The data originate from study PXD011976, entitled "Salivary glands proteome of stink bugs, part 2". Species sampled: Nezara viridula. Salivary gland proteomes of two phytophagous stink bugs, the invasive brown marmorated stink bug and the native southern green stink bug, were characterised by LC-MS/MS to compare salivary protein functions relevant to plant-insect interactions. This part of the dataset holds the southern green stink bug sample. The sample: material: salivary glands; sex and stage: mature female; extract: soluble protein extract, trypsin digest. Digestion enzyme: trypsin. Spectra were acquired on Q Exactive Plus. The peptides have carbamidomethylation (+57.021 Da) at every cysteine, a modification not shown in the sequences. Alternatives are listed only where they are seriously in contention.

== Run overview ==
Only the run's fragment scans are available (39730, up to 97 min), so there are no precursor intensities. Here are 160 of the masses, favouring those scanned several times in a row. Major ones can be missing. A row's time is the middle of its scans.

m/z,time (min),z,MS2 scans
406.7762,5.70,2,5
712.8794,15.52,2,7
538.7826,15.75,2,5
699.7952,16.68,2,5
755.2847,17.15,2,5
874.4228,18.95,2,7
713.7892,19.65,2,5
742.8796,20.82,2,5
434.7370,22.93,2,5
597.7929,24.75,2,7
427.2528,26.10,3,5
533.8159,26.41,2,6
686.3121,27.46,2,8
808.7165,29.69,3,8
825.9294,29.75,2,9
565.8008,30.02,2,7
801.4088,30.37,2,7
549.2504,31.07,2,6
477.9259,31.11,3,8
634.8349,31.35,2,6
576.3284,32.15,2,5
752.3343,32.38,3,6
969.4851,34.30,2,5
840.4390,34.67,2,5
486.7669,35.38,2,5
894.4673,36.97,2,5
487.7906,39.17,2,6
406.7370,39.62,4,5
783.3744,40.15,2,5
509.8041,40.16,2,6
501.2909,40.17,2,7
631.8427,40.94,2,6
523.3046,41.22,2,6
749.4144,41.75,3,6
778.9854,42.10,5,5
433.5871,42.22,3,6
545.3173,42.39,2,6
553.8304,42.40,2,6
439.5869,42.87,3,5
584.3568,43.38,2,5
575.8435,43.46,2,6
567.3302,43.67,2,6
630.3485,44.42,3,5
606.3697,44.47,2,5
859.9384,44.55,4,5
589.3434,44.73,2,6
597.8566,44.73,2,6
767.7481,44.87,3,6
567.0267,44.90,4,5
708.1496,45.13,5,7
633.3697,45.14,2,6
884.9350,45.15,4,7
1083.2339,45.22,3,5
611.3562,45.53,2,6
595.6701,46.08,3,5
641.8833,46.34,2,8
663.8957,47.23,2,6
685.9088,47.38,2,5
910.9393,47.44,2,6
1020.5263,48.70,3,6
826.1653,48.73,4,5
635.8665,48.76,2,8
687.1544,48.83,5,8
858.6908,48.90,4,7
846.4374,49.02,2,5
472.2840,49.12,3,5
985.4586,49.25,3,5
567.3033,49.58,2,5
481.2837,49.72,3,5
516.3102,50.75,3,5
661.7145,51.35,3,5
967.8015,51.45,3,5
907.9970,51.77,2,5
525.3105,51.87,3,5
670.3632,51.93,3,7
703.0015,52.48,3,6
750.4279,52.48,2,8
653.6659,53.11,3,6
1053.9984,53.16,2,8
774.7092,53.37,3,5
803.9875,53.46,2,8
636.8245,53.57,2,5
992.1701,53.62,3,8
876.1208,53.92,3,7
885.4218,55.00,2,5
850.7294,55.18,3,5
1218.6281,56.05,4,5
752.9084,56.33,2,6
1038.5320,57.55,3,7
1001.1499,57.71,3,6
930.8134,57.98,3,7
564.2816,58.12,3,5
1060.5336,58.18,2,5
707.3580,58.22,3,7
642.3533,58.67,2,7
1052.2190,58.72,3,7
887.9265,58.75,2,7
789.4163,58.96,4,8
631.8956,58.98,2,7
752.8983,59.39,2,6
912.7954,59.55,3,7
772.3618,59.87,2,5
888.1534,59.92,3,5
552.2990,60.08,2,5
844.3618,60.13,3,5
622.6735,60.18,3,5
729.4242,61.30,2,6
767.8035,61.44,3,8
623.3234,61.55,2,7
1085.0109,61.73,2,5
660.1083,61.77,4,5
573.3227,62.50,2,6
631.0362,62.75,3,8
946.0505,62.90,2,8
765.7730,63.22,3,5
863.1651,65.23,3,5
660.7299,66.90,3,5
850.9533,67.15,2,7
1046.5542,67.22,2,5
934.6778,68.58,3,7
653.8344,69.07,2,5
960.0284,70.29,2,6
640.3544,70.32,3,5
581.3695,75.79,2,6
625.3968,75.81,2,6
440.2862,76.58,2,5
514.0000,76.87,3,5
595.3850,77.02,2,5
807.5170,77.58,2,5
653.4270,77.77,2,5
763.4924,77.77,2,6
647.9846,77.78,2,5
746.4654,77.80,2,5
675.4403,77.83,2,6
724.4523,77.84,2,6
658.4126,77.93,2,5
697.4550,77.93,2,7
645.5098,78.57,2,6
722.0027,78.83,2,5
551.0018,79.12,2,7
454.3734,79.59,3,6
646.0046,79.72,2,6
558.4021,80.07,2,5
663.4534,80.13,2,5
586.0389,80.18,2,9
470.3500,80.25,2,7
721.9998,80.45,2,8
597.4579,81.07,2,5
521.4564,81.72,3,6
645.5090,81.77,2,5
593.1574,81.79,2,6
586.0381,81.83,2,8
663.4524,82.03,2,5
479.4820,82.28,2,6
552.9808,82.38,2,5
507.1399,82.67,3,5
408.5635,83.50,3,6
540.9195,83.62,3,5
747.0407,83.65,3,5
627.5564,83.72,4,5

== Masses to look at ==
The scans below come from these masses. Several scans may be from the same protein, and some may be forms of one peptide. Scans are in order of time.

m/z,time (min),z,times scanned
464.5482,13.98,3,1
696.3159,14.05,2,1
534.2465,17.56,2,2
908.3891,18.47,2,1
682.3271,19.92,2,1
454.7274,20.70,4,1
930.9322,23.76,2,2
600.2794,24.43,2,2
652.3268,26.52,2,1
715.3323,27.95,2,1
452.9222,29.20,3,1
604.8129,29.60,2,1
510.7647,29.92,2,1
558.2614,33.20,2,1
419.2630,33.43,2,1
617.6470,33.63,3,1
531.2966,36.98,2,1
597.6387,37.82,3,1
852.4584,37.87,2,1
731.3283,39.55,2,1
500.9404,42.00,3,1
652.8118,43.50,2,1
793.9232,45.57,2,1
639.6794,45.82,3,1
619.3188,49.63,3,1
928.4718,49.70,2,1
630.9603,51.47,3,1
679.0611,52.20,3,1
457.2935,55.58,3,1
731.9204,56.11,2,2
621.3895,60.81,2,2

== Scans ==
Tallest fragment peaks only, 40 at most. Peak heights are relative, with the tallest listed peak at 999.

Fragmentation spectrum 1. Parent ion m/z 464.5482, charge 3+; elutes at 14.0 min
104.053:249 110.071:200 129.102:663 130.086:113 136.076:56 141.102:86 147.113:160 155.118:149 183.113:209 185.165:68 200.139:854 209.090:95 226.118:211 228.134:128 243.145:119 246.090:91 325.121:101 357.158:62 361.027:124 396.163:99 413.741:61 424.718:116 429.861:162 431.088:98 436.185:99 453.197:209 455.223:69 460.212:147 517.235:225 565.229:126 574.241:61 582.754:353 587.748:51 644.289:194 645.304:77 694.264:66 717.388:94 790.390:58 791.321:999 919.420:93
Assignment: NLMNKPEECEK (prob. 0.99)
Protein: peptidyl-tRNA hydrolase (NEZAVI_LOCUS9598, A0A9P0HE26)
Interpreted peaks:
m/z 104.05: immonium M
m/z 129.10: y1-H2O
m/z 130.09: y1-NH3
m/z 147.11: y1
m/z 200.14: a2
m/z 228.13: b2
m/z 243.15: internal-NK
m/z 246.09: internal-MN
m/z 396.16: y6 2+
m/z 436.19: y3
m/z 460.21: y7 2+
m/z 517.24: y8 2+
m/z 565.23: y4
m/z 574.24: y9-NH3 2+
m/z 582.75: y9 2+
m/z 694.26: y5
m/z 791.32: y6
m/z 919.42: y7

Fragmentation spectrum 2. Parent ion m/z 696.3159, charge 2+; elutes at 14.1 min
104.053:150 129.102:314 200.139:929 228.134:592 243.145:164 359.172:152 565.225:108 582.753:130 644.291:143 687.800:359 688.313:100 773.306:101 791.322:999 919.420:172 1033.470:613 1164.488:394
The same neutral mass as scan 1, at another charge and at about the same time. Recurring here: that scan's b2, y4, y6, y7 and y9 2+.
Assignment: NLMNKPEECEK (prob. 0.99)
Protein: peptidyl-tRNA hydrolase (NEZAVI_LOCUS9598, A0A9P0HE26)
Interpreted peaks:
m/z 104.05: immonium M
m/z 129.10: y1-H2O
m/z 200.14: a2
m/z 228.13: b2
m/z 243.15: internal-NK
m/z 359.17: b3
m/z 565.23: y4
m/z 582.75: y9 2+
m/z 687.80: precursor-NH3 2+
m/z 773.31: y6-H2O
m/z 791.32: y6
m/z 919.42: y7
m/z 1033.47: y8
m/z 1164.49: y9

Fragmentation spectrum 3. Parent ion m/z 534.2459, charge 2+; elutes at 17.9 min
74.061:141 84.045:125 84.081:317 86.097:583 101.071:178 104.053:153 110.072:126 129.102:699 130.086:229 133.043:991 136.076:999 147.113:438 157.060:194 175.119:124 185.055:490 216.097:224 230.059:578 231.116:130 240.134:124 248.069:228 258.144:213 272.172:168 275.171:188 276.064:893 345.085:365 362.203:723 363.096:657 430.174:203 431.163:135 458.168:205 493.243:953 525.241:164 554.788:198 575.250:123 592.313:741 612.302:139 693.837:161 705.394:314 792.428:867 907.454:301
Assignment: CDSLVMSQK (prob. 0.99)
Protein: alpha-glucosidase (NEZAVI_LOCUS4851, A0A9P0E5J9)
Interpreted peaks:
m/z 84.05: immonium Q-NH3
m/z 84.08: immonium K-NH3
m/z 86.10: immonium L/I
m/z 101.07: immonium Q
m/z 104.05: immonium M
m/z 129.10: y1-H2O
m/z 130.09: y1-NH3
m/z 133.04: a1
m/z 147.11: y1
m/z 216.10: internal-SQ
m/z 231.12: internal-VM
m/z 248.07: a2
m/z 258.14: y2-NH3
m/z 275.17: y2
m/z 276.06: b2
m/z 345.09: b3-H2O
m/z 362.20: y3
m/z 363.10: b3
m/z 458.17: b4-H2O
m/z 493.24: y4
m/z 525.24: precursor-H2O 2+
m/z 575.25: b5
m/z 592.31: y5
m/z 705.39: y6
m/z 792.43: y7
m/z 907.45: y8

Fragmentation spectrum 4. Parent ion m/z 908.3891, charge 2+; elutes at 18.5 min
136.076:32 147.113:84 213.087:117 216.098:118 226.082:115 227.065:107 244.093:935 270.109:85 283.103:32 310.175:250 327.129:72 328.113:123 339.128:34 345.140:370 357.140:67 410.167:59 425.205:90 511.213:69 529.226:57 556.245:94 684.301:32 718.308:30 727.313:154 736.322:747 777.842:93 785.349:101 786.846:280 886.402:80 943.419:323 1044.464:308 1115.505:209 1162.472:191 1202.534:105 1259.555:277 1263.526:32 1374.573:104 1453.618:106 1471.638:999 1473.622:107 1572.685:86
Assignment: NETPDGSATGTTQMDYK (prob. 0.99)
Protein: alpha-glucosidase (NEZAVI_LOCUS4851, A0A9P0E5J9)
Interpreted peaks:
m/z 136.08: immonium Y
m/z 147.11: y1
m/z 213.09: internal-PD
m/z 216.10: a2
m/z 226.08: b2-H2O
m/z 227.07: b2-NH3
m/z 244.09: b2
m/z 270.11: internal-PDG
m/z 310.18: y2
m/z 327.13: b3-H2O
m/z 328.11: b3-NH3
m/z 345.14: b3
m/z 357.14: internal-PDGS
m/z 425.21: y3
m/z 529.23: internal-PDGSAT
m/z 556.25: y4
m/z 684.30: y5
m/z 727.31: y14-H2O 2+
m/z 736.32: y14 2+
m/z 777.84: y15-H2O 2+
m/z 785.35: y6
m/z 786.85: y15 2+
m/z 886.40: y7
m/z 943.42: y8
m/z 1044.46: y9
m/z 1115.51: y10
m/z 1202.53: y11
m/z 1259.56: y12
m/z 1374.57: y13
m/z 1453.62: y14-H2O
m/z 1471.64: y14
m/z 1572.69: y15

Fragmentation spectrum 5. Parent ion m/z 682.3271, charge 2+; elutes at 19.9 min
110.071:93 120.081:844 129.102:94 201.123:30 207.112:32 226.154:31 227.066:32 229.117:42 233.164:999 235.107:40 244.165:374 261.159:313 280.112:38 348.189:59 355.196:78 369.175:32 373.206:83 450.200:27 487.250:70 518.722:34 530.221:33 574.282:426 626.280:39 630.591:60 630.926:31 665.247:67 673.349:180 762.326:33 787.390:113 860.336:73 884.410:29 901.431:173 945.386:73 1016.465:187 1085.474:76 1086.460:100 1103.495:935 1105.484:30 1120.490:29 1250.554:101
Assignment: LFSDNNVSNEPK (prob. 0.99)
Protein: alpha-glucosidase (NEZAVI_LOCUS4851, A0A9P0E5J9)
Interpreted peaks:
m/z 120.08: immonium F
m/z 129.10: y1-H2O
m/z 207.11: internal-FS-CO
m/z 226.15: y2-H2O
m/z 233.16: a2
m/z 235.11: internal-FS
m/z 244.17: y2
m/z 261.16: b2
m/z 348.19: b3
m/z 355.20: y3-H2O
m/z 373.21: y3
m/z 487.25: y4
m/z 574.28: y5
m/z 673.35: y6
m/z 787.39: y7
m/z 884.41: y8-NH3
m/z 901.43: y8
m/z 1016.47: y9
m/z 1085.47: y10-H2O
m/z 1086.46: y10-NH3
m/z 1103.50: y10
m/z 1120.49: b10
m/z 1250.55: y11

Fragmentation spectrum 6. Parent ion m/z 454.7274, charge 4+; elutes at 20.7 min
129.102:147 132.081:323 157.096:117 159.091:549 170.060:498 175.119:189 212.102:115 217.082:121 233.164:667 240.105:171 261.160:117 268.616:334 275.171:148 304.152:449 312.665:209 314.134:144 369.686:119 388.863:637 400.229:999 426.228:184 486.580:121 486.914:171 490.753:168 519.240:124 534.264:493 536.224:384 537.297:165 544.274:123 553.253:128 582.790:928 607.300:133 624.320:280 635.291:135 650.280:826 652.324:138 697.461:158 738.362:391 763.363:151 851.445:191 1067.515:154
Assignment: WATHGVPSELNSHPQR (prob. 0.99)
Protein: glutamine--fructose-6-phosphate transaminase (isomerizing) (NEZAVI_LOCUS15056, A0A9P0MXF1)
Interpreted peaks:
m/z 129.10: internal-GV-CO
m/z 157.10: internal-GV
m/z 159.09: immonium W
m/z 175.12: y1
m/z 217.08: internal-SE
m/z 304.15: y5-NH3 2+
m/z 312.67: y5 2+
m/z 314.13: internal-PSE
m/z 369.69: y6 2+
m/z 388.86: y10 3+
m/z 400.23: y3
m/z 426.23: y7 2+
m/z 486.58: y13 3+
m/z 486.91: y13 3+ 13C
m/z 490.75: y8 2+
m/z 534.26: y9 2+
m/z 537.30: y4
m/z 553.25: b5
m/z 582.79: y10 2+
m/z 607.30: y5-NH3
m/z 624.32: y5
m/z 652.32: b6
m/z 738.36: y6
m/z 851.45: y7
m/z 1067.52: y9

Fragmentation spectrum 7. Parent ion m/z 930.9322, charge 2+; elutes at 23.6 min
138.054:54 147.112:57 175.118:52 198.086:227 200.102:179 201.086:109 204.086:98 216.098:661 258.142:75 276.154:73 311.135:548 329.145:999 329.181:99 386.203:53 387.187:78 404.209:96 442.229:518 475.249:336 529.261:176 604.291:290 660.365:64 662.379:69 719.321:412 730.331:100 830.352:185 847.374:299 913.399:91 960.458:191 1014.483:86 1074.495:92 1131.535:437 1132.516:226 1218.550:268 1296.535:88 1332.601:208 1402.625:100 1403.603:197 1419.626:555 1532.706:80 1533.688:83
Assignment: (ac)-ASQLSNSGNIQDEAQEK (prob. 0.99)
Protein: alpha-glucosidase (NEZAVI_LOCUS4851, A0A9P0E5J9)
Interpreted peaks:
m/z 147.11: y1
m/z 198.09: internal-SQ-H2O
m/z 200.10: internal-AQ
m/z 201.09: b2
m/z 216.10: internal-SQ
m/z 258.14: y2-H2O
m/z 276.15: y2
m/z 311.14: b3-H2O
m/z 329.15: b3
m/z 329.18: internal-SQL
m/z 386.20: y3-H2O
m/z 387.19: y3-NH3
m/z 404.21: y3
m/z 442.23: b4
m/z 475.25: y4
m/z 529.26: b5
m/z 604.29: y5
m/z 719.32: y6
m/z 730.33: b7
m/z 830.35: y7-NH3
m/z 847.37: y7
m/z 960.46: y8
m/z 1014.48: b10
m/z 1074.50: y9
m/z 1131.54: y10
m/z 1218.55: y11
m/z 1332.60: y12
m/z 1402.63: y13-NH3
m/z 1419.63: y13
m/z 1532.71: y14

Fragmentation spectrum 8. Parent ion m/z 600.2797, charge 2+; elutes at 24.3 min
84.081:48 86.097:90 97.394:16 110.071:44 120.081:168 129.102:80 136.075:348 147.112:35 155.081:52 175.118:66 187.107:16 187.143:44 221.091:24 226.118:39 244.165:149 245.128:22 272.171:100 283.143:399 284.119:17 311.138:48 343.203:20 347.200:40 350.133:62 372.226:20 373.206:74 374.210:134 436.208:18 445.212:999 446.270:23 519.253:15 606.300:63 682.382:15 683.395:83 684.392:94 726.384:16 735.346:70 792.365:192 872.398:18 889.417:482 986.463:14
Assignment: YFPGECVATR (prob. 0.99)
Protein: glutamine--fructose-6-phosphate transaminase (isomerizing) (NEZAVI_LOCUS15056, A0A9P0MXF1)
Interpreted peaks:
m/z 120.08: immonium F
m/z 136.08: immonium Y
m/z 155.08: internal-PG
m/z 175.12: y1
m/z 245.13: internal-FP
m/z 283.14: a2
m/z 311.14: b2
m/z 347.20: y3
m/z 436.21: y8-H2O 2+
m/z 445.21: y8 2+
m/z 446.27: y4
m/z 606.30: y5
m/z 735.35: y6
m/z 792.37: y7
m/z 872.40: y8-NH3
m/z 889.42: y8

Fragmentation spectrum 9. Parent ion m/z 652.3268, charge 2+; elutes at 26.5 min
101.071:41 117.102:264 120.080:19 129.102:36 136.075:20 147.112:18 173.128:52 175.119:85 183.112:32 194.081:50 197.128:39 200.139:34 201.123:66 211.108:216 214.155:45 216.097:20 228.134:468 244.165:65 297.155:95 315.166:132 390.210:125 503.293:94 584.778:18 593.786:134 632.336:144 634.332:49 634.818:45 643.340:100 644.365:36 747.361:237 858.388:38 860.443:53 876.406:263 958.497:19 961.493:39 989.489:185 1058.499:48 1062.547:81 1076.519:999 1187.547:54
Assignment: VQSLEDEITNR (prob. 0.99)
Protein: glutamine--fructose-6-phosphate transaminase (isomerizing) (NEZAVI_LOCUS15056, A0A9P0MXF1)
Interpreted peaks:
m/z 101.07: immonium Q
m/z 173.13: internal-SL-CO
m/z 175.12: y1
m/z 183.11: internal-SL-H2O
m/z 200.14: a2
m/z 201.12: internal-SL
m/z 211.11: b2-NH3
m/z 216.10: internal-QS
m/z 228.13: b2
m/z 297.16: b3-H2O
m/z 315.17: b3
m/z 390.21: y3
m/z 503.29: y4
m/z 593.79: y10-H2O 2+
m/z 632.34: y5
m/z 747.36: y6
m/z 858.39: y7-H2O
m/z 876.41: y7
m/z 989.49: y8
m/z 1076.52: y9
m/z 1187.55: y10-NH3

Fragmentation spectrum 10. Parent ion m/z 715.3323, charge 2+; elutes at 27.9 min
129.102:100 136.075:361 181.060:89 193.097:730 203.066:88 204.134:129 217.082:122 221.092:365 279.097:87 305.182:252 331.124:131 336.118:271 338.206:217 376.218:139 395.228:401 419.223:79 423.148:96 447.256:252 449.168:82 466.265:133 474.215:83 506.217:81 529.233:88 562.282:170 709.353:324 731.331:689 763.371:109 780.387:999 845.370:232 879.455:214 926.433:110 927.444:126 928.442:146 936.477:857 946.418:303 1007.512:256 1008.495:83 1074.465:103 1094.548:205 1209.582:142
Assignment: GYDSAGVAFDAATGK (prob. 0.99)
Protein: glutamine--fructose-6-phosphate transaminase (isomerizing) (NEZAVI_LOCUS15056, A0A9P0MXF1)
Interpreted peaks:
m/z 129.10: y1-H2O
m/z 136.08: immonium Y
m/z 193.10: a2
m/z 203.07: internal-DS
m/z 204.13: y2
m/z 221.09: b2
m/z 279.10: internal-YD
m/z 305.18: y3
m/z 331.12: internal-DSAG
m/z 336.12: b3
m/z 376.22: y4
m/z 423.15: b4
m/z 447.26: y5
m/z 562.28: y6
m/z 709.35: y7
m/z 780.39: y8
m/z 879.46: y9
m/z 936.48: y10
m/z 1007.51: y11
m/z 1094.55: y12
m/z 1209.58: y13

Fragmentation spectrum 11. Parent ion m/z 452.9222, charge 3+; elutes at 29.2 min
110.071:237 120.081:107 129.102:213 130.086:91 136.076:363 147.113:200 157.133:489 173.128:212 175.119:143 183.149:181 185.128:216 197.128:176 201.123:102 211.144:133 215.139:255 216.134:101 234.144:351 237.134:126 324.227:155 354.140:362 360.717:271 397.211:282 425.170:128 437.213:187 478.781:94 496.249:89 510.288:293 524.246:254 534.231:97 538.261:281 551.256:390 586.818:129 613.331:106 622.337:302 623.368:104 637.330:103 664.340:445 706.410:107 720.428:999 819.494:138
Assignment: LATDHVPILYSK (prob. 0.99)
Protein: glutamine--fructose-6-phosphate transaminase (isomerizing) (NEZAVI_LOCUS15056, A0A9P0MXF1)
Interpreted peaks:
m/z 110.07: immonium H
m/z 129.10: y1-H2O
m/z 130.09: y1-NH3
m/z 136.08: immonium Y
m/z 147.11: y1
m/z 157.13: a2
m/z 183.15: internal-PI-CO
m/z 185.13: b2
m/z 197.13: internal-VP
m/z 211.14: internal-PI
m/z 216.13: y2-H2O
m/z 234.14: y2
m/z 237.13: internal-HV
m/z 324.23: internal-PIL
m/z 354.14: internal-TDH
m/z 360.72: y6 2+
m/z 397.21: y3
m/z 478.78: y8 2+
m/z 510.29: y4
m/z 538.26: b5
m/z 586.82: y10 2+
m/z 613.33: y11-H2O 2+
m/z 622.34: y11 2+
m/z 637.33: b6
m/z 720.43: y6
m/z 819.49: y7

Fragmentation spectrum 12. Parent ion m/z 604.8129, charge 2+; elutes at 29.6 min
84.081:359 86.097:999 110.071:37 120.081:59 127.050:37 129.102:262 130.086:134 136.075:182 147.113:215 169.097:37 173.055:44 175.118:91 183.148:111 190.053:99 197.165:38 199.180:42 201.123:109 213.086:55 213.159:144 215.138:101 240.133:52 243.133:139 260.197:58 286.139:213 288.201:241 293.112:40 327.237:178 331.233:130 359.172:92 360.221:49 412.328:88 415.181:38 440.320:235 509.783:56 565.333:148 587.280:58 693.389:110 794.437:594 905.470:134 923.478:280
Assignment: GDLETQSFALK (prob. 0.99)
Protein: glutamine--fructose-6-phosphate transaminase (isomerizing) (NEZAVI_LOCUS15056, A0A9P0MXF1)
Interpreted peaks:
m/z 84.08: immonium K-NH3
m/z 86.10: immonium L/I
m/z 120.08: immonium F
m/z 129.10: y1-H2O
m/z 130.09: y1-NH3
m/z 147.11: y1
m/z 173.06: b2
m/z 215.14: internal-LE-CO
m/z 243.13: internal-LE
m/z 260.20: y2
m/z 286.14: b3
m/z 331.23: y3
m/z 415.18: b4
m/z 509.78: y9-H2O 2+
m/z 565.33: y5
m/z 693.39: y6
m/z 794.44: y7
m/z 905.47: y8-H2O
m/z 923.48: y8

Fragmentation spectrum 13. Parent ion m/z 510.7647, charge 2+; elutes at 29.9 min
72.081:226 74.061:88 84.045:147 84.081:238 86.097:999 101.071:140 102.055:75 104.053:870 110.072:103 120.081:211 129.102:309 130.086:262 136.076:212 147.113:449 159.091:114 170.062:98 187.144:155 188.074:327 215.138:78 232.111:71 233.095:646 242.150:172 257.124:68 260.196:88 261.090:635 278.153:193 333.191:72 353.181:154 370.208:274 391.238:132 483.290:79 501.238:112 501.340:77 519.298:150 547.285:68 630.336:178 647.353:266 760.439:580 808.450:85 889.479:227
Assignment: MEIQQIMK (prob. 0.99)
Protein: glutamine--fructose-6-phosphate transaminase (isomerizing) (NEZAVI_LOCUS15056, A0A9P0MXF1)
Interpreted peaks:
m/z 84.05: immonium E-H2O
m/z 84.08: immonium K-NH3
m/z 86.10: immonium L/I
m/z 101.07: immonium Q
m/z 102.06: immonium E
m/z 104.05: immonium M
m/z 129.10: y1-H2O
m/z 130.09: y1-NH3
m/z 147.11: y1
m/z 233.10: a2
m/z 242.15: internal-IQ
m/z 257.12: internal-QQ
m/z 261.09: b2
m/z 278.15: y2
m/z 370.21: internal-IQQ
m/z 391.24: y3
m/z 483.29: internal-IQQI
m/z 519.30: y4
m/z 647.35: y5
m/z 760.44: y6
m/z 889.48: y7

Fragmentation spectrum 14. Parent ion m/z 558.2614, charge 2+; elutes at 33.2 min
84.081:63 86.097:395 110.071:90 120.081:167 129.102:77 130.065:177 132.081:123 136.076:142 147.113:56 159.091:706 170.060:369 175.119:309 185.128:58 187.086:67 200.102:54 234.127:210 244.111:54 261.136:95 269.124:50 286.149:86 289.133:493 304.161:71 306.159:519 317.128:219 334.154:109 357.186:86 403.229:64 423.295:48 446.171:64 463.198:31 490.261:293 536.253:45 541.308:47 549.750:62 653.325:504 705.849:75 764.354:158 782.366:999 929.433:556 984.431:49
Assignment: WFEYSVER (prob. 0.99)
Protein: alpha-glucosidase (NEZAVI_LOCUS4851, A0A9P0E5J9)
Interpreted peaks:
m/z 120.08: immonium F
m/z 136.08: immonium Y
m/z 159.09: immonium W
m/z 175.12: y1
m/z 286.15: y2-H2O
m/z 304.16: y2
m/z 306.16: a2
m/z 334.15: b2
m/z 403.23: y3
m/z 463.20: b3
m/z 490.26: y4
m/z 549.75: precursor-NH3 2+
m/z 653.33: y5
m/z 764.35: y6-H2O
m/z 782.37: y6
m/z 929.43: y7

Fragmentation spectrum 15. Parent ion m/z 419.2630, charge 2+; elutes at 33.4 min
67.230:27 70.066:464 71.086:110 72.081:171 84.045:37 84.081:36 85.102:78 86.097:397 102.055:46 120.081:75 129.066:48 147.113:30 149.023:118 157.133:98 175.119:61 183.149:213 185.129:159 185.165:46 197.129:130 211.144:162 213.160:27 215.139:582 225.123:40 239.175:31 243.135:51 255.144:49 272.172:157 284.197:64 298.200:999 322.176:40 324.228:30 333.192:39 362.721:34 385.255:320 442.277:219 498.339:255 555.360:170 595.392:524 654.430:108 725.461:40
Assignment: EIPLLPR (prob. 0.85) or something else (prob. 0.15)
Protein: glutamine--fructose-6-phosphate transaminase (isomerizing) (NEZAVI_LOCUS15056, A0A9P0MXF1)
Interpreted peaks:
m/z 70.07: immonium P
m/z 84.05: immonium E-H2O
m/z 86.10: immonium L/I
m/z 102.06: a1
m/z 175.12: y1
m/z 183.15: internal-IP-CO
m/z 211.14: internal-IP
m/z 215.14: a2
m/z 225.12: b2-H2O
m/z 243.14: b2
m/z 255.14: y2-NH3
m/z 272.17: y2
m/z 298.20: y5 2+
m/z 322.18: b3-H2O
m/z 324.23: internal-IPL
m/z 385.26: y3
m/z 498.34: y4
m/z 595.39: y5
Further peaks fit a co-eluting peptide: LAVLGPLR/2 at m/z 419.78, with b2 185.13, b3 284.20, y4 442.28, y5 555.36, y6 654.43, y7 725.46

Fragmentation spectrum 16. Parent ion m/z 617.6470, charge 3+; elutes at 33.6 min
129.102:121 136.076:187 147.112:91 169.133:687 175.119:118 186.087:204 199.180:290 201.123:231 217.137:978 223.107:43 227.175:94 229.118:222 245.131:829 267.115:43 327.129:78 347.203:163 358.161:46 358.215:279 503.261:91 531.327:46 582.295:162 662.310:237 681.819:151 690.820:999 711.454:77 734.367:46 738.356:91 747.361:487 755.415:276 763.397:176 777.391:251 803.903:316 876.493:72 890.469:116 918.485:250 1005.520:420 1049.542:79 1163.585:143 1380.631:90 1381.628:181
Assignment: LMLIGCGTSYHSAIATR (prob. 0.99)
Protein: glutamine--fructose-6-phosphate transaminase (isomerizing) (NEZAVI_LOCUS15056, A0A9P0MXF1)
Interpreted peaks:
m/z 136.08: immonium Y
m/z 175.12: y1
m/z 199.18: internal-LI-CO
m/z 217.14: a2
m/z 227.18: internal-LI
m/z 245.13: b2
m/z 347.20: y3
m/z 358.22: b3
m/z 503.26: y9 2+
m/z 531.33: y5
m/z 582.30: y11 2+
m/z 662.31: y12 2+
m/z 681.82: y13-H2O 2+
m/z 690.82: y13 2+
m/z 738.36: y14-H2O 2+
m/z 747.36: y14 2+
m/z 755.42: y7
m/z 803.90: y15 2+
m/z 918.49: y8
m/z 1005.52: y9
m/z 1163.59: y11
m/z 1380.63: y13

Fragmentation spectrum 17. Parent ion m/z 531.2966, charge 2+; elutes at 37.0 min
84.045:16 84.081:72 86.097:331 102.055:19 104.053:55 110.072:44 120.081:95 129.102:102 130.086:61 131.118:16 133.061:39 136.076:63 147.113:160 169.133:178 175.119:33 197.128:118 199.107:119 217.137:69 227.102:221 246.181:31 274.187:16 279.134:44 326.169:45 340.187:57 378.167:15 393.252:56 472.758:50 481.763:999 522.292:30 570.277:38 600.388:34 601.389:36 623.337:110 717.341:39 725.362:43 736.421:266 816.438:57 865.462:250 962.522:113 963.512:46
Assignment: VPELTEFVK (prob. 0.99)
Protein: Uncharacterized protein (NEZAVI_LOCUS87, A0A9P0H0D5)
Interpreted peaks:
m/z 84.05: immonium E-H2O
m/z 84.08: immonium K-NH3
m/z 86.10: immonium L/I
m/z 102.06: immonium E
m/z 120.08: immonium F
m/z 129.10: y1-H2O
m/z 130.09: y1-NH3
m/z 147.11: y1
m/z 169.13: a2
m/z 197.13: b2
m/z 199.11: internal-PE-CO
m/z 227.10: internal-PE
m/z 246.18: y2
m/z 326.17: b3
m/z 340.19: internal-PEL
m/z 378.17: internal-TEF
m/z 393.25: y3
m/z 472.76: y8-H2O 2+
m/z 481.76: y8 2+
m/z 522.29: y4
m/z 570.28: internal-PELTE
m/z 623.34: y5
m/z 717.34: internal-PELTEF
m/z 736.42: y6
m/z 865.46: y7
m/z 962.52: y8

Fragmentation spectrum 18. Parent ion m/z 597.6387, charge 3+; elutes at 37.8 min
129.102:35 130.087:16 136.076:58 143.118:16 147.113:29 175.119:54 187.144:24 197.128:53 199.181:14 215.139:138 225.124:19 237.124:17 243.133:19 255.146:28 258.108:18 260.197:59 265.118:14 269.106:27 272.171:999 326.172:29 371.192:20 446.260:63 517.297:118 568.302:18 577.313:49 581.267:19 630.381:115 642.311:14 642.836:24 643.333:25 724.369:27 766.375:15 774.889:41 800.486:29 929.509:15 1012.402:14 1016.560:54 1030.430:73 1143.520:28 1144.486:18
Assignment: ELTYMHSEGILAGELK (prob. 0.99)
Protein: glutamine--fructose-6-phosphate transaminase (isomerizing) (NEZAVI_LOCUS15056, A0A9P0MXF1)
Interpreted peaks:
m/z 129.10: y1-H2O
m/z 130.09: y1-NH3
m/z 136.08: immonium Y
m/z 147.11: y1
m/z 215.14: a2
m/z 225.12: b2-H2O
m/z 237.12: internal-TY-CO
m/z 243.13: b2
m/z 258.11: internal-AGE
m/z 260.20: y2
m/z 265.12: internal-TY
m/z 269.11: internal-MH
m/z 326.17: b3-H2O
m/z 371.19: internal-LAGE
m/z 446.26: y4
m/z 517.30: y5
m/z 577.31: y11 2+
m/z 581.27: b10 2+
m/z 630.38: y6
m/z 642.84: y12 2+
m/z 643.33: y12 2+ 13C
m/z 724.37: y13 2+
m/z 766.38: y14-NH3 2+
m/z 774.89: y14 2+
m/z 800.49: y8
m/z 1016.56: y10
m/z 1030.43: b9-H2O
m/z 1143.52: b10-H2O

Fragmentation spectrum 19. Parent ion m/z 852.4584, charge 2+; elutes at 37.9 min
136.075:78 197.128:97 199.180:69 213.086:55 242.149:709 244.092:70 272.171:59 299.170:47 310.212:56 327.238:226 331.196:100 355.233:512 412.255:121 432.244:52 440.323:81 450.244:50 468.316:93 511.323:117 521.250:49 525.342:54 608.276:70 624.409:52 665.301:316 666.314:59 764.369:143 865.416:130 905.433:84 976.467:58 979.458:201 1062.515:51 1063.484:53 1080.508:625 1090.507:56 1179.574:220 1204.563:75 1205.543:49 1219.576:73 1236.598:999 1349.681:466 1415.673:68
Assignment: GALIIGVTNTVGSSVCR (prob. 0.99)
Protein: glutamine--fructose-6-phosphate transaminase (isomerizing) (NEZAVI_LOCUS15056, A0A9P0MXF1)
Interpreted peaks:
m/z 242.15: b3
m/z 327.24: a4
m/z 355.23: b4
m/z 440.32: a5
m/z 468.32: b5
m/z 521.25: y4
m/z 525.34: b6
m/z 608.28: y5
m/z 624.41: b7
m/z 665.30: y6
m/z 764.37: y7
m/z 865.42: y8
m/z 979.46: y9
m/z 1063.48: y10-NH3
m/z 1080.51: y10
m/z 1179.57: y11
m/z 1219.58: y12-NH3
m/z 1236.60: y12
m/z 1349.68: y13
Further peaks fit a co-eluting peptide: ENIQDSPELNPDLNAGTWETPSK/3 at m/z 852.40, with b2 244.09, y3 331.20, y4 432.24, y8 905.43, y9 976.47, y10 1090.51, y13 1415.67

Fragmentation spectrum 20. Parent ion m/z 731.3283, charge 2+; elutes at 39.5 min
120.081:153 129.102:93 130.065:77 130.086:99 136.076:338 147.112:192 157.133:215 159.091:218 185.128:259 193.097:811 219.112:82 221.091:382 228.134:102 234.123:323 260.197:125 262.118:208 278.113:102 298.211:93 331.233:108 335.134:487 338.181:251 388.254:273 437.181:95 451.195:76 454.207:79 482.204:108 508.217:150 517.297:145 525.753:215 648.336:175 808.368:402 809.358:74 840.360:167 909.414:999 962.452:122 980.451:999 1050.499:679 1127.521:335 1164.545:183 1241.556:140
Assignment: GYNFATCMEGALK (prob. 0.99)
Protein: glutamine--fructose-6-phosphate transaminase (isomerizing) (NEZAVI_LOCUS15056, A0A9P0MXF1)
Interpreted peaks:
m/z 120.08: immonium F
m/z 129.10: y1-H2O
m/z 130.09: y1-NH3
m/z 136.08: immonium Y
m/z 147.11: y1
m/z 193.10: a2
m/z 219.11: internal-FA
m/z 221.09: b2
m/z 234.12: internal-NF-CO
m/z 260.20: y2
m/z 262.12: internal-NF
m/z 278.11: internal-YN
m/z 331.23: y3
m/z 335.13: b3
m/z 388.25: y4
m/z 454.21: a4
m/z 482.20: b4
m/z 517.30: y5
m/z 648.34: y6
m/z 808.37: y7
m/z 909.41: y8
m/z 980.45: y9
m/z 1127.52: y10
m/z 1241.56: y11
Further peaks fit a co-eluting peptide: AILNPLCQVDYR/2 at m/z 731.38, with b2 185.13, b3 298.21, y2 338.18, y6 840.36, y8 1050.50, y9 1164.55

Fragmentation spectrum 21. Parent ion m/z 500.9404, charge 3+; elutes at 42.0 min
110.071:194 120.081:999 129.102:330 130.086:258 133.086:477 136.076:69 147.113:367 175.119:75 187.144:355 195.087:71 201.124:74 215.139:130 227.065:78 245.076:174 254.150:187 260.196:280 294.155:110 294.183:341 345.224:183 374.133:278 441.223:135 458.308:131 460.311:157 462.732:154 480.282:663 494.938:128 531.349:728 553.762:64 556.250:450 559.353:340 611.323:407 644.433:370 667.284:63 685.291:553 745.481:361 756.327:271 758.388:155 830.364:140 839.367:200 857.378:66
Assignment: HGVFDEATIATVLK (prob. 0.99)
Protein: non-specific serine/threonine protein kinase (NEZAVI_LOCUS5121, A0A9P0EGJ3)
Interpreted peaks:
m/z 110.07: immonium H
m/z 120.08: immonium F
m/z 129.10: y1-H2O
m/z 130.09: y1-NH3
m/z 147.11: y1
m/z 187.14: internal-TI-CO
m/z 195.09: b2
m/z 201.12: internal-TV
m/z 215.14: internal-TI
m/z 227.07: internal-DE-H2O
m/z 245.08: internal-DE
m/z 260.20: y2
m/z 294.16: b3
m/z 441.22: b4
m/z 460.31: y4
m/z 494.94: precursor-H2O 3+
m/z 531.35: y5
m/z 556.25: b5
m/z 644.43: y6
m/z 667.28: b6-H2O
m/z 685.29: b6
m/z 745.48: y7
m/z 756.33: b7
m/z 839.37: b8-H2O
m/z 857.38: b8

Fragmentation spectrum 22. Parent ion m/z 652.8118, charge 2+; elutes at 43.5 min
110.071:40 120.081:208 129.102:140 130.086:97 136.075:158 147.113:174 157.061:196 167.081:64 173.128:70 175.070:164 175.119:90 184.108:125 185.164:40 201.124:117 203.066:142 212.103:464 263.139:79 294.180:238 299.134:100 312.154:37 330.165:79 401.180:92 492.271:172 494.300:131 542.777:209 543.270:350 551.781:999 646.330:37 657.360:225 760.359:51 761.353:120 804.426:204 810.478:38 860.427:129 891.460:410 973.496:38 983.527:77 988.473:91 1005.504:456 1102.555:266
Assignment: SDPNSFYSIFK (prob. 0.99)
Protein: alpha-glucosidase (NEZAVI_LOCUS4851, A0A9P0E5J9)
Interpreted peaks:
m/z 120.08: immonium F
m/z 129.10: y1-H2O
m/z 130.09: y1-NH3
m/z 136.08: immonium Y
m/z 147.11: y1
m/z 173.13: internal-SI-CO
m/z 175.07: a2
m/z 184.11: internal-PN-CO
m/z 201.12: internal-SI
m/z 203.07: b2
m/z 212.10: internal-PN
m/z 294.18: y2
m/z 299.13: internal-PNS
m/z 494.30: y4
m/z 542.78: y9-H2O 2+
m/z 543.27: y9-NH3 2+
m/z 551.78: y9 2+
m/z 657.36: y5
m/z 804.43: y6
m/z 891.46: y7
m/z 988.47: y8-NH3
m/z 1005.50: y8
m/z 1102.56: y9

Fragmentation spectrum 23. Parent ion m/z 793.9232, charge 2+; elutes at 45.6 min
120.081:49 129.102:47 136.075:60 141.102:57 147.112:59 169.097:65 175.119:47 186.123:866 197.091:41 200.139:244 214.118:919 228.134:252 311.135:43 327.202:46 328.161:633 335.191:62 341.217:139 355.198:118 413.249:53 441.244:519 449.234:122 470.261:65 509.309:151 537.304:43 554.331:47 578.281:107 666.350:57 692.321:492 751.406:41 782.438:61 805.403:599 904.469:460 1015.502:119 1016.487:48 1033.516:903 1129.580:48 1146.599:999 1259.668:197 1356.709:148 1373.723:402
Assignment: NVNLLEVLNENSTK (prob. 0.99)
Protein: alpha-glucosidase (NEZAVI_LOCUS4851, A0A9P0E5J9)
Interpreted peaks:
m/z 129.10: y1-H2O
m/z 147.11: y1
m/z 186.12: a2
m/z 197.09: b2-NH3
m/z 200.14: internal-NL-CO
m/z 214.12: b2
m/z 228.13: internal-NL
m/z 311.14: b3-NH3
m/z 327.20: internal-VNL
m/z 328.16: b3
m/z 335.19: y3
m/z 341.22: internal-NLL
m/z 413.25: a4
m/z 441.24: b4
m/z 449.23: y4
m/z 470.26: internal-NLLE
m/z 537.30: b5-NH3
m/z 554.33: b5
m/z 578.28: y5
m/z 666.35: b6-NH3
m/z 692.32: y6
m/z 782.44: b7
m/z 805.40: y7
m/z 904.47: y8
m/z 1015.50: y9-H2O
m/z 1016.49: y9-NH3
m/z 1033.52: y9
m/z 1129.58: y10-NH3
m/z 1146.60: y10
m/z 1356.71: y12-NH3
m/z 1373.72: y12

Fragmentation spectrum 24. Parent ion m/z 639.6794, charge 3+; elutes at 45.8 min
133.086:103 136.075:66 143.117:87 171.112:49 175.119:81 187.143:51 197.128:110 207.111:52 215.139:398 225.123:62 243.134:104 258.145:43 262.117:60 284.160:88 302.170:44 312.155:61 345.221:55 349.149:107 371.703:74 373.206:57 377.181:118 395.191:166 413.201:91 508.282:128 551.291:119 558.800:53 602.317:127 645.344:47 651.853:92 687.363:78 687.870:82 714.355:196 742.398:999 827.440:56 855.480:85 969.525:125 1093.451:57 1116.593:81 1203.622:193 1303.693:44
Assignment: ELSTLAVSFNIPHYAVR (prob. 0.99)
Protein: peptidyl-tRNA hydrolase (NEZAVI_LOCUS9598, A0A9P0HE26)
Interpreted peaks:
m/z 136.08: immonium Y
m/z 143.12: internal-AV-CO
m/z 171.11: internal-AV
m/z 175.12: y1
m/z 215.14: a2
m/z 225.12: b2-H2O
m/z 243.13: b2
m/z 258.15: internal-AVS
m/z 262.12: internal-FN
m/z 302.17: a3
m/z 312.16: b3-H2O
m/z 345.22: y3
m/z 349.15: internal-SFN
m/z 371.70: y6 2+
m/z 373.21: internal-STLA
m/z 413.20: b4-H2O
m/z 508.28: y4
m/z 558.80: y9 2+
m/z 602.32: y10 2+
m/z 645.34: y5
m/z 651.85: y11 2+
m/z 687.36: y12 2+
m/z 687.87: y12 2+ 13C
m/z 742.40: y6
m/z 855.48: y7
m/z 969.53: y8
m/z 1116.59: y9
m/z 1203.62: y10
Further peaks fit a co-eluting peptide: MKLESDMEELYTQFR/3 at m/z 640.63, with y4 551.29, y5 714.36, y6 827.44, b9 1093.45

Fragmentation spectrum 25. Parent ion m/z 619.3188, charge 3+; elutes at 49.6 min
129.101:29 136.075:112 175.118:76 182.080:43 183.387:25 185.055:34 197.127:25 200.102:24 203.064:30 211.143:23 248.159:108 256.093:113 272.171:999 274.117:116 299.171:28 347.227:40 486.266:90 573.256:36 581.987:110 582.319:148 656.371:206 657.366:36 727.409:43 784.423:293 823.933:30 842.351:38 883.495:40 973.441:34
Assignment: DSAEGIASELVGAGLVDPR (prob. 0.99)
Protein: non-specific serine/threonine protein kinase (NEZAVI_LOCUS5121, A0A9P0EGJ3)
Interpreted peaks:
m/z 175.12: y1
m/z 185.06: b2-H2O
m/z 203.06: b2
m/z 256.09: b3-H2O
m/z 272.17: y2
m/z 299.17: internal-GAGL
m/z 486.27: y4
m/z 573.26: b6
m/z 582.32: y5-NH3
m/z 656.37: y6
m/z 727.41: y7
m/z 784.42: y8
m/z 842.35: b9-H2O
m/z 883.50: y9
m/z 973.44: b10

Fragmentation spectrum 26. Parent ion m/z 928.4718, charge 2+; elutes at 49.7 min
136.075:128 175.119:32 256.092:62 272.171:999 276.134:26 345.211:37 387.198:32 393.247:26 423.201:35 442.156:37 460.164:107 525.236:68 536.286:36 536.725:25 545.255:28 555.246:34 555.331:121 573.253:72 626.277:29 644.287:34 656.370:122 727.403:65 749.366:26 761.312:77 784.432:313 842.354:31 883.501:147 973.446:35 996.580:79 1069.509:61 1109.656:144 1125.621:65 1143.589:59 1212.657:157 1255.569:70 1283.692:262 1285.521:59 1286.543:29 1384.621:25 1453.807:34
The same neutral mass as scan 25, at another charge and at about the same time. Recurring here: that scan's b6, b10, y1, y2, y6, y7, y8 and y9.
Assignment: DSAEGIASELVGAGLVDPR (prob. 0.99)
Protein: non-specific serine/threonine protein kinase (NEZAVI_LOCUS5121, A0A9P0EGJ3)
Interpreted peaks:
m/z 175.12: y1
m/z 256.09: b3-H2O
m/z 272.17: y2
m/z 387.20: y3
m/z 442.16: b5-H2O
m/z 460.16: b5
m/z 545.26: a6
m/z 555.25: b6-H2O
m/z 573.25: b6
m/z 626.28: b7-H2O
m/z 644.29: b7
m/z 656.37: y6
m/z 727.40: y7
m/z 784.43: y8
m/z 842.35: b9-H2O
m/z 883.50: y9
m/z 973.45: b10
m/z 996.58: y10
m/z 1125.62: y11
m/z 1212.66: y12
m/z 1283.69: y13
m/z 1453.81: y15

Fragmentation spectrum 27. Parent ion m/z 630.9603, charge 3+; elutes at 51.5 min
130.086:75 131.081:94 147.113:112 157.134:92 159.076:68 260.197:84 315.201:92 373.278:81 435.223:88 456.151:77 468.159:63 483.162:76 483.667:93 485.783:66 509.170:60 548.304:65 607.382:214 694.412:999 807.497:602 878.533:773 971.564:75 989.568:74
Assignment: no confident match

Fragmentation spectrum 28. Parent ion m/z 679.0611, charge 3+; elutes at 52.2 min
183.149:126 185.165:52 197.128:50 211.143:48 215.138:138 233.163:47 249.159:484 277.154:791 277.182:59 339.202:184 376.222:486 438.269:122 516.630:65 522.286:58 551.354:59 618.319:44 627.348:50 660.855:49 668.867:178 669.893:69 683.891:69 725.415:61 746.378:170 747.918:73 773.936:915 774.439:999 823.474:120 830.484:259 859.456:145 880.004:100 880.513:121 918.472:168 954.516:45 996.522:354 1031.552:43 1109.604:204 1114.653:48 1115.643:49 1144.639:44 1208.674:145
Assignment: LYVLPIQVLHLQETGVGR (prob. 0.99)
Protein: TFIIS N-terminal domain-containing protein (NEZAVI_LOCUS12787, A0A9P0MVU2)
Interpreted peaks:
m/z 183.15: internal-LP-CO
m/z 211.14: internal-LP
m/z 249.16: a2
m/z 277.15: b2
m/z 339.20: internal-PIQ
m/z 376.22: b3
m/z 438.27: internal-PIQV
m/z 551.35: internal-PIQVL
m/z 618.32: y6
m/z 668.87: y12 2+
m/z 725.42: y13 2+
m/z 746.38: y7
m/z 773.94: y14 2+
m/z 774.44: y14 2+ 13C
m/z 830.48: y15 2+
m/z 859.46: y8
m/z 880.00: y16 2+
m/z 880.51: y16 2+ 13C
m/z 996.52: y9
m/z 1109.60: y10
m/z 1208.67: y11

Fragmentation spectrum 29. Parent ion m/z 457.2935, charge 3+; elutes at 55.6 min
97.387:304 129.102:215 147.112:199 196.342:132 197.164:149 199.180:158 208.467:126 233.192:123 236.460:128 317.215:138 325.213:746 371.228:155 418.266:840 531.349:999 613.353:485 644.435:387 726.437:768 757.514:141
Assignment: KEILELLLTGLK (prob. 0.99)
Protein: glutamine--fructose-6-phosphate transaminase (isomerizing) (NEZAVI_LOCUS15056, A0A9P0MXF1)
Interpreted peaks:
m/z 129.10: y1-H2O
m/z 147.11: y1
m/z 317.22: y3
m/z 371.23: b3
m/z 418.27: y4
m/z 531.35: y5
m/z 613.35: b5
m/z 644.44: y6
m/z 726.44: b6
m/z 757.51: y7

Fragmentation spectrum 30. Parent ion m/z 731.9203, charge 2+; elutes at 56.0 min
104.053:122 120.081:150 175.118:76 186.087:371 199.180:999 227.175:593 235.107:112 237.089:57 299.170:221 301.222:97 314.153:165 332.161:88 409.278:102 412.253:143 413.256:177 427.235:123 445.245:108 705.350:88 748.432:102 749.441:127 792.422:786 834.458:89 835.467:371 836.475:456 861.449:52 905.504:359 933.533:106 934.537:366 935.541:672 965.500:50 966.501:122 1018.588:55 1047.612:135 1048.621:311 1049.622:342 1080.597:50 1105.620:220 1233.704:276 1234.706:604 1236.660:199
Assignment: LLMSIIPNFSSIK (prob. 0.90)
Protein: alpha-glucosidase (NEZAVI_LOCUS4851, A0A9P0E5J9)
Interpreted peaks:
m/z 104.05: immonium M
m/z 120.08: immonium F
m/z 199.18: a2
m/z 227.18: b2
m/z 314.15: internal-LMS-H2O
m/z 332.16: internal-LMS
m/z 427.24: b4-H2O
m/z 445.25: b4
m/z 792.42: y7
m/z 905.50: y8
m/z 1018.59: y9
m/z 1105.62: y10
m/z 1236.66: y11

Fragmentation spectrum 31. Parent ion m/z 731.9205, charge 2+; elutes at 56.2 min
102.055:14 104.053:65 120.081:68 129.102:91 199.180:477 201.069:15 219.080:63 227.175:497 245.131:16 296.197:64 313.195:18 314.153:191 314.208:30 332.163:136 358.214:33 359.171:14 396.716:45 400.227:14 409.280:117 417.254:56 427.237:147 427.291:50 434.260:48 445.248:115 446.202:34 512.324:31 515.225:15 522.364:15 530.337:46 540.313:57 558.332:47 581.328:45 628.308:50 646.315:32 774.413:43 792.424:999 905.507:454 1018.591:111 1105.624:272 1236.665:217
Same precursor as scan 30 and at about the same time. Recurring here: scan 30's b2, b4, y7, y8, y9, y10 and y11.
Assignment: LLMSIIPNFSSIK (prob. 0.99)
Protein: alpha-glucosidase (NEZAVI_LOCUS4851, A0A9P0E5J9)
Interpreted peaks:
m/z 104.05: immonium M
m/z 120.08: immonium F
m/z 129.10: y1-H2O
m/z 199.18: a2
m/z 201.07: internal-MS-H2O
m/z 219.08: internal-MS
m/z 227.18: b2
m/z 245.13: internal-LM
m/z 296.20: internal-SII-H2O
m/z 314.15: internal-LMS-H2O
m/z 314.21: internal-SII
m/z 332.16: internal-LMS
m/z 358.21: b3
m/z 359.17: internal-PNF
m/z 396.72: y7 2+
m/z 417.25: a4
m/z 427.24: b4-H2O
m/z 434.26: y4
m/z 445.25: b4
m/z 446.20: internal-PNFS
m/z 530.34: a5
m/z 558.33: b5
m/z 581.33: y5
m/z 646.32: internal-PNFSSI
m/z 774.41: y7-H2O
m/z 792.42: y7
m/z 905.51: y8
m/z 1018.59: y9
m/z 1105.62: y10
m/z 1236.67: y11

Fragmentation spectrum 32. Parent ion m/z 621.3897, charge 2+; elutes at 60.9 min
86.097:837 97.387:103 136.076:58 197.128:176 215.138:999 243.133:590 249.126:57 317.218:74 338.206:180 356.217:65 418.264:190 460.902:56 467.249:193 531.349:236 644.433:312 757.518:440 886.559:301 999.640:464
Relative to scan 29, the neutral mass is about 128.09 Da lighter. Recurring here: scan 29's y3, y4, y5, y6 and y7. Moved by the same mass: that scan's b3 to 243.13 (b2 here).
Assignment: EILELLLTGLK (prob. 0.99)
Protein: glutamine--fructose-6-phosphate transaminase (isomerizing) (NEZAVI_LOCUS15056, A0A9P0MXF1)
Interpreted peaks:
m/z 86.10: immonium L/I
m/z 215.14: a2
m/z 243.13: b2
m/z 317.22: y3
m/z 338.21: b3-H2O
m/z 356.22: b3
m/z 418.26: y4
m/z 467.25: b4-H2O
m/z 531.35: y5
m/z 644.43: y6
m/z 757.52: y7
m/z 886.56: y8
m/z 999.64: y9

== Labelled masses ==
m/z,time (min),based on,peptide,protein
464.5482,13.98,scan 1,NLMNKPEECEK,peptidyl-tRNA hydrolase (A0A9P0HE26)
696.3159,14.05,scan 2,NLMNKPEECEK,peptidyl-tRNA hydrolase (A0A9P0HE26)
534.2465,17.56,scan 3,CDSLVMSQK,alpha-glucosidase (A0A9P0E5J9)
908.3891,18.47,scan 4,NETPDGSATGTTQMDYK,alpha-glucosidase (A0A9P0E5J9)
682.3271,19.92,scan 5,LFSDNNVSNEPK,alpha-glucosidase (A0A9P0E5J9)
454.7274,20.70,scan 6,WATHGVPSELNSHPQR,glutamine--fructose-6-phosphate transaminase (isomerizing) (A0A9P0MXF1)
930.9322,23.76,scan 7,(ac)-ASQLSNSGNIQDEAQEK,alpha-glucosidase (A0A9P0E5J9)
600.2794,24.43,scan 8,YFPGECVATR,glutamine--fructose-6-phosphate transaminase (isomerizing) (A0A9P0MXF1)
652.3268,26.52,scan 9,VQSLEDEITNR,glutamine--fructose-6-phosphate transaminase (isomerizing) (A0A9P0MXF1)
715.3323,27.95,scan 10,GYDSAGVAFDAATGK,glutamine--fructose-6-phosphate transaminase (isomerizing) (A0A9P0MXF1)
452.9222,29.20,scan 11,LATDHVPILYSK,glutamine--fructose-6-phosphate transaminase (isomerizing) (A0A9P0MXF1)
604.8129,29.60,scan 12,GDLETQSFALK,glutamine--fructose-6-phosphate transaminase (isomerizing) (A0A9P0MXF1)
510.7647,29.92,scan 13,MEIQQIMK,glutamine--fructose-6-phosphate transaminase (isomerizing) (A0A9P0MXF1)
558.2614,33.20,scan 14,WFEYSVER,alpha-glucosidase (A0A9P0E5J9)
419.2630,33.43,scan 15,EIPLLPR,glutamine--fructose-6-phosphate transaminase (isomerizing) (A0A9P0MXF1)
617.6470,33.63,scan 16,LMLIGCGTSYHSAIATR,glutamine--fructose-6-phosphate transaminase (isomerizing) (A0A9P0MXF1)
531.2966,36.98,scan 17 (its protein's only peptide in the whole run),VPELTEFVK,Uncharacterized protein (A0A9P0H0D5) (rests on one peptide)
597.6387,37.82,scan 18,ELTYMHSEGILAGELK,glutamine--fructose-6-phosphate transaminase (isomerizing) (A0A9P0MXF1)
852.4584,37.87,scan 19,GALIIGVTNTVGSSVCR,glutamine--fructose-6-phosphate transaminase (isomerizing) (A0A9P0MXF1)
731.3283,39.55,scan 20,GYNFATCMEGALK,glutamine--fructose-6-phosphate transaminase (isomerizing) (A0A9P0MXF1)
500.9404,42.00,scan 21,HGVFDEATIATVLK,non-specific serine/threonine protein kinase (A0A9P0EGJ3)
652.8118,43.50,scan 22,SDPNSFYSIFK,alpha-glucosidase (A0A9P0E5J9)
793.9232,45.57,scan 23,NVNLLEVLNENSTK,alpha-glucosidase (A0A9P0E5J9)
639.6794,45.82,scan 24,ELSTLAVSFNIPHYAVR,peptidyl-tRNA hydrolase (A0A9P0HE26)
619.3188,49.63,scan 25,DSAEGIASELVGAGLVDPR,non-specific serine/threonine protein kinase (A0A9P0EGJ3)
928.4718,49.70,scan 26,DSAEGIASELVGAGLVDPR,non-specific serine/threonine protein kinase (A0A9P0EGJ3)
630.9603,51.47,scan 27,unknown,-
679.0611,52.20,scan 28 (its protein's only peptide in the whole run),LYVLPIQVLHLQETGVGR,TFIIS N-terminal domain-containing protein (A0A9P0MVU2) (rests on one peptide)
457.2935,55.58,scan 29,KEILELLLTGLK,glutamine--fructose-6-phosphate transaminase (isomerizing) (A0A9P0MXF1)
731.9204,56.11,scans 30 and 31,LLMSIIPNFSSIK,alpha-glucosidase (A0A9P0E5J9)
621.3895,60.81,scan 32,EILELLLTGLK,glutamine--fructose-6-phosphate transaminase (isomerizing) (A0A9P0MXF1)

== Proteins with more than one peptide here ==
- Scans 1, 2 and 24: 2 peptides of peptidyl-tRNA hydrolase (NEZAVI_LOCUS9598, A0A9P0HE26). These scans cover residues 105-115 and 139-155 of its 189 residues.
- Scans 3, 4, 5, 7, 14, 22, 23, 30 and 31: 8 peptides of alpha-glucosidase (NEZAVI_LOCUS4851, A0A9P0E5J9). These scans cover residues 2-30, 103-111, 198-210, 213-220, 319-335, 492-502 and 552-565 of its 602 residues.
- Scans 6, 8, 9, 10, 11, 12, 13, 15, 16, 18, 19, 20, 29 and 32: 14 peptides of glutamine--fructose-6-phosphate transaminase (isomerizing) (NEZAVI_LOCUS15056, A0A9P0MXF1). These scans cover residues 17-28, 34-48, 59-69, 90-105, 186-195, 210-221, 245-251, 322-329, 380-396, 451-467, 557-569, 572-587 and 634-644 of its 692 residues.
- Scans 21, 25 and 26: 2 peptides of non-specific serine/threonine protein kinase (NEZAVI_LOCUS5121, A0A9P0EGJ3). These scans cover residues 168-181 and 476-494 of its 545 residues.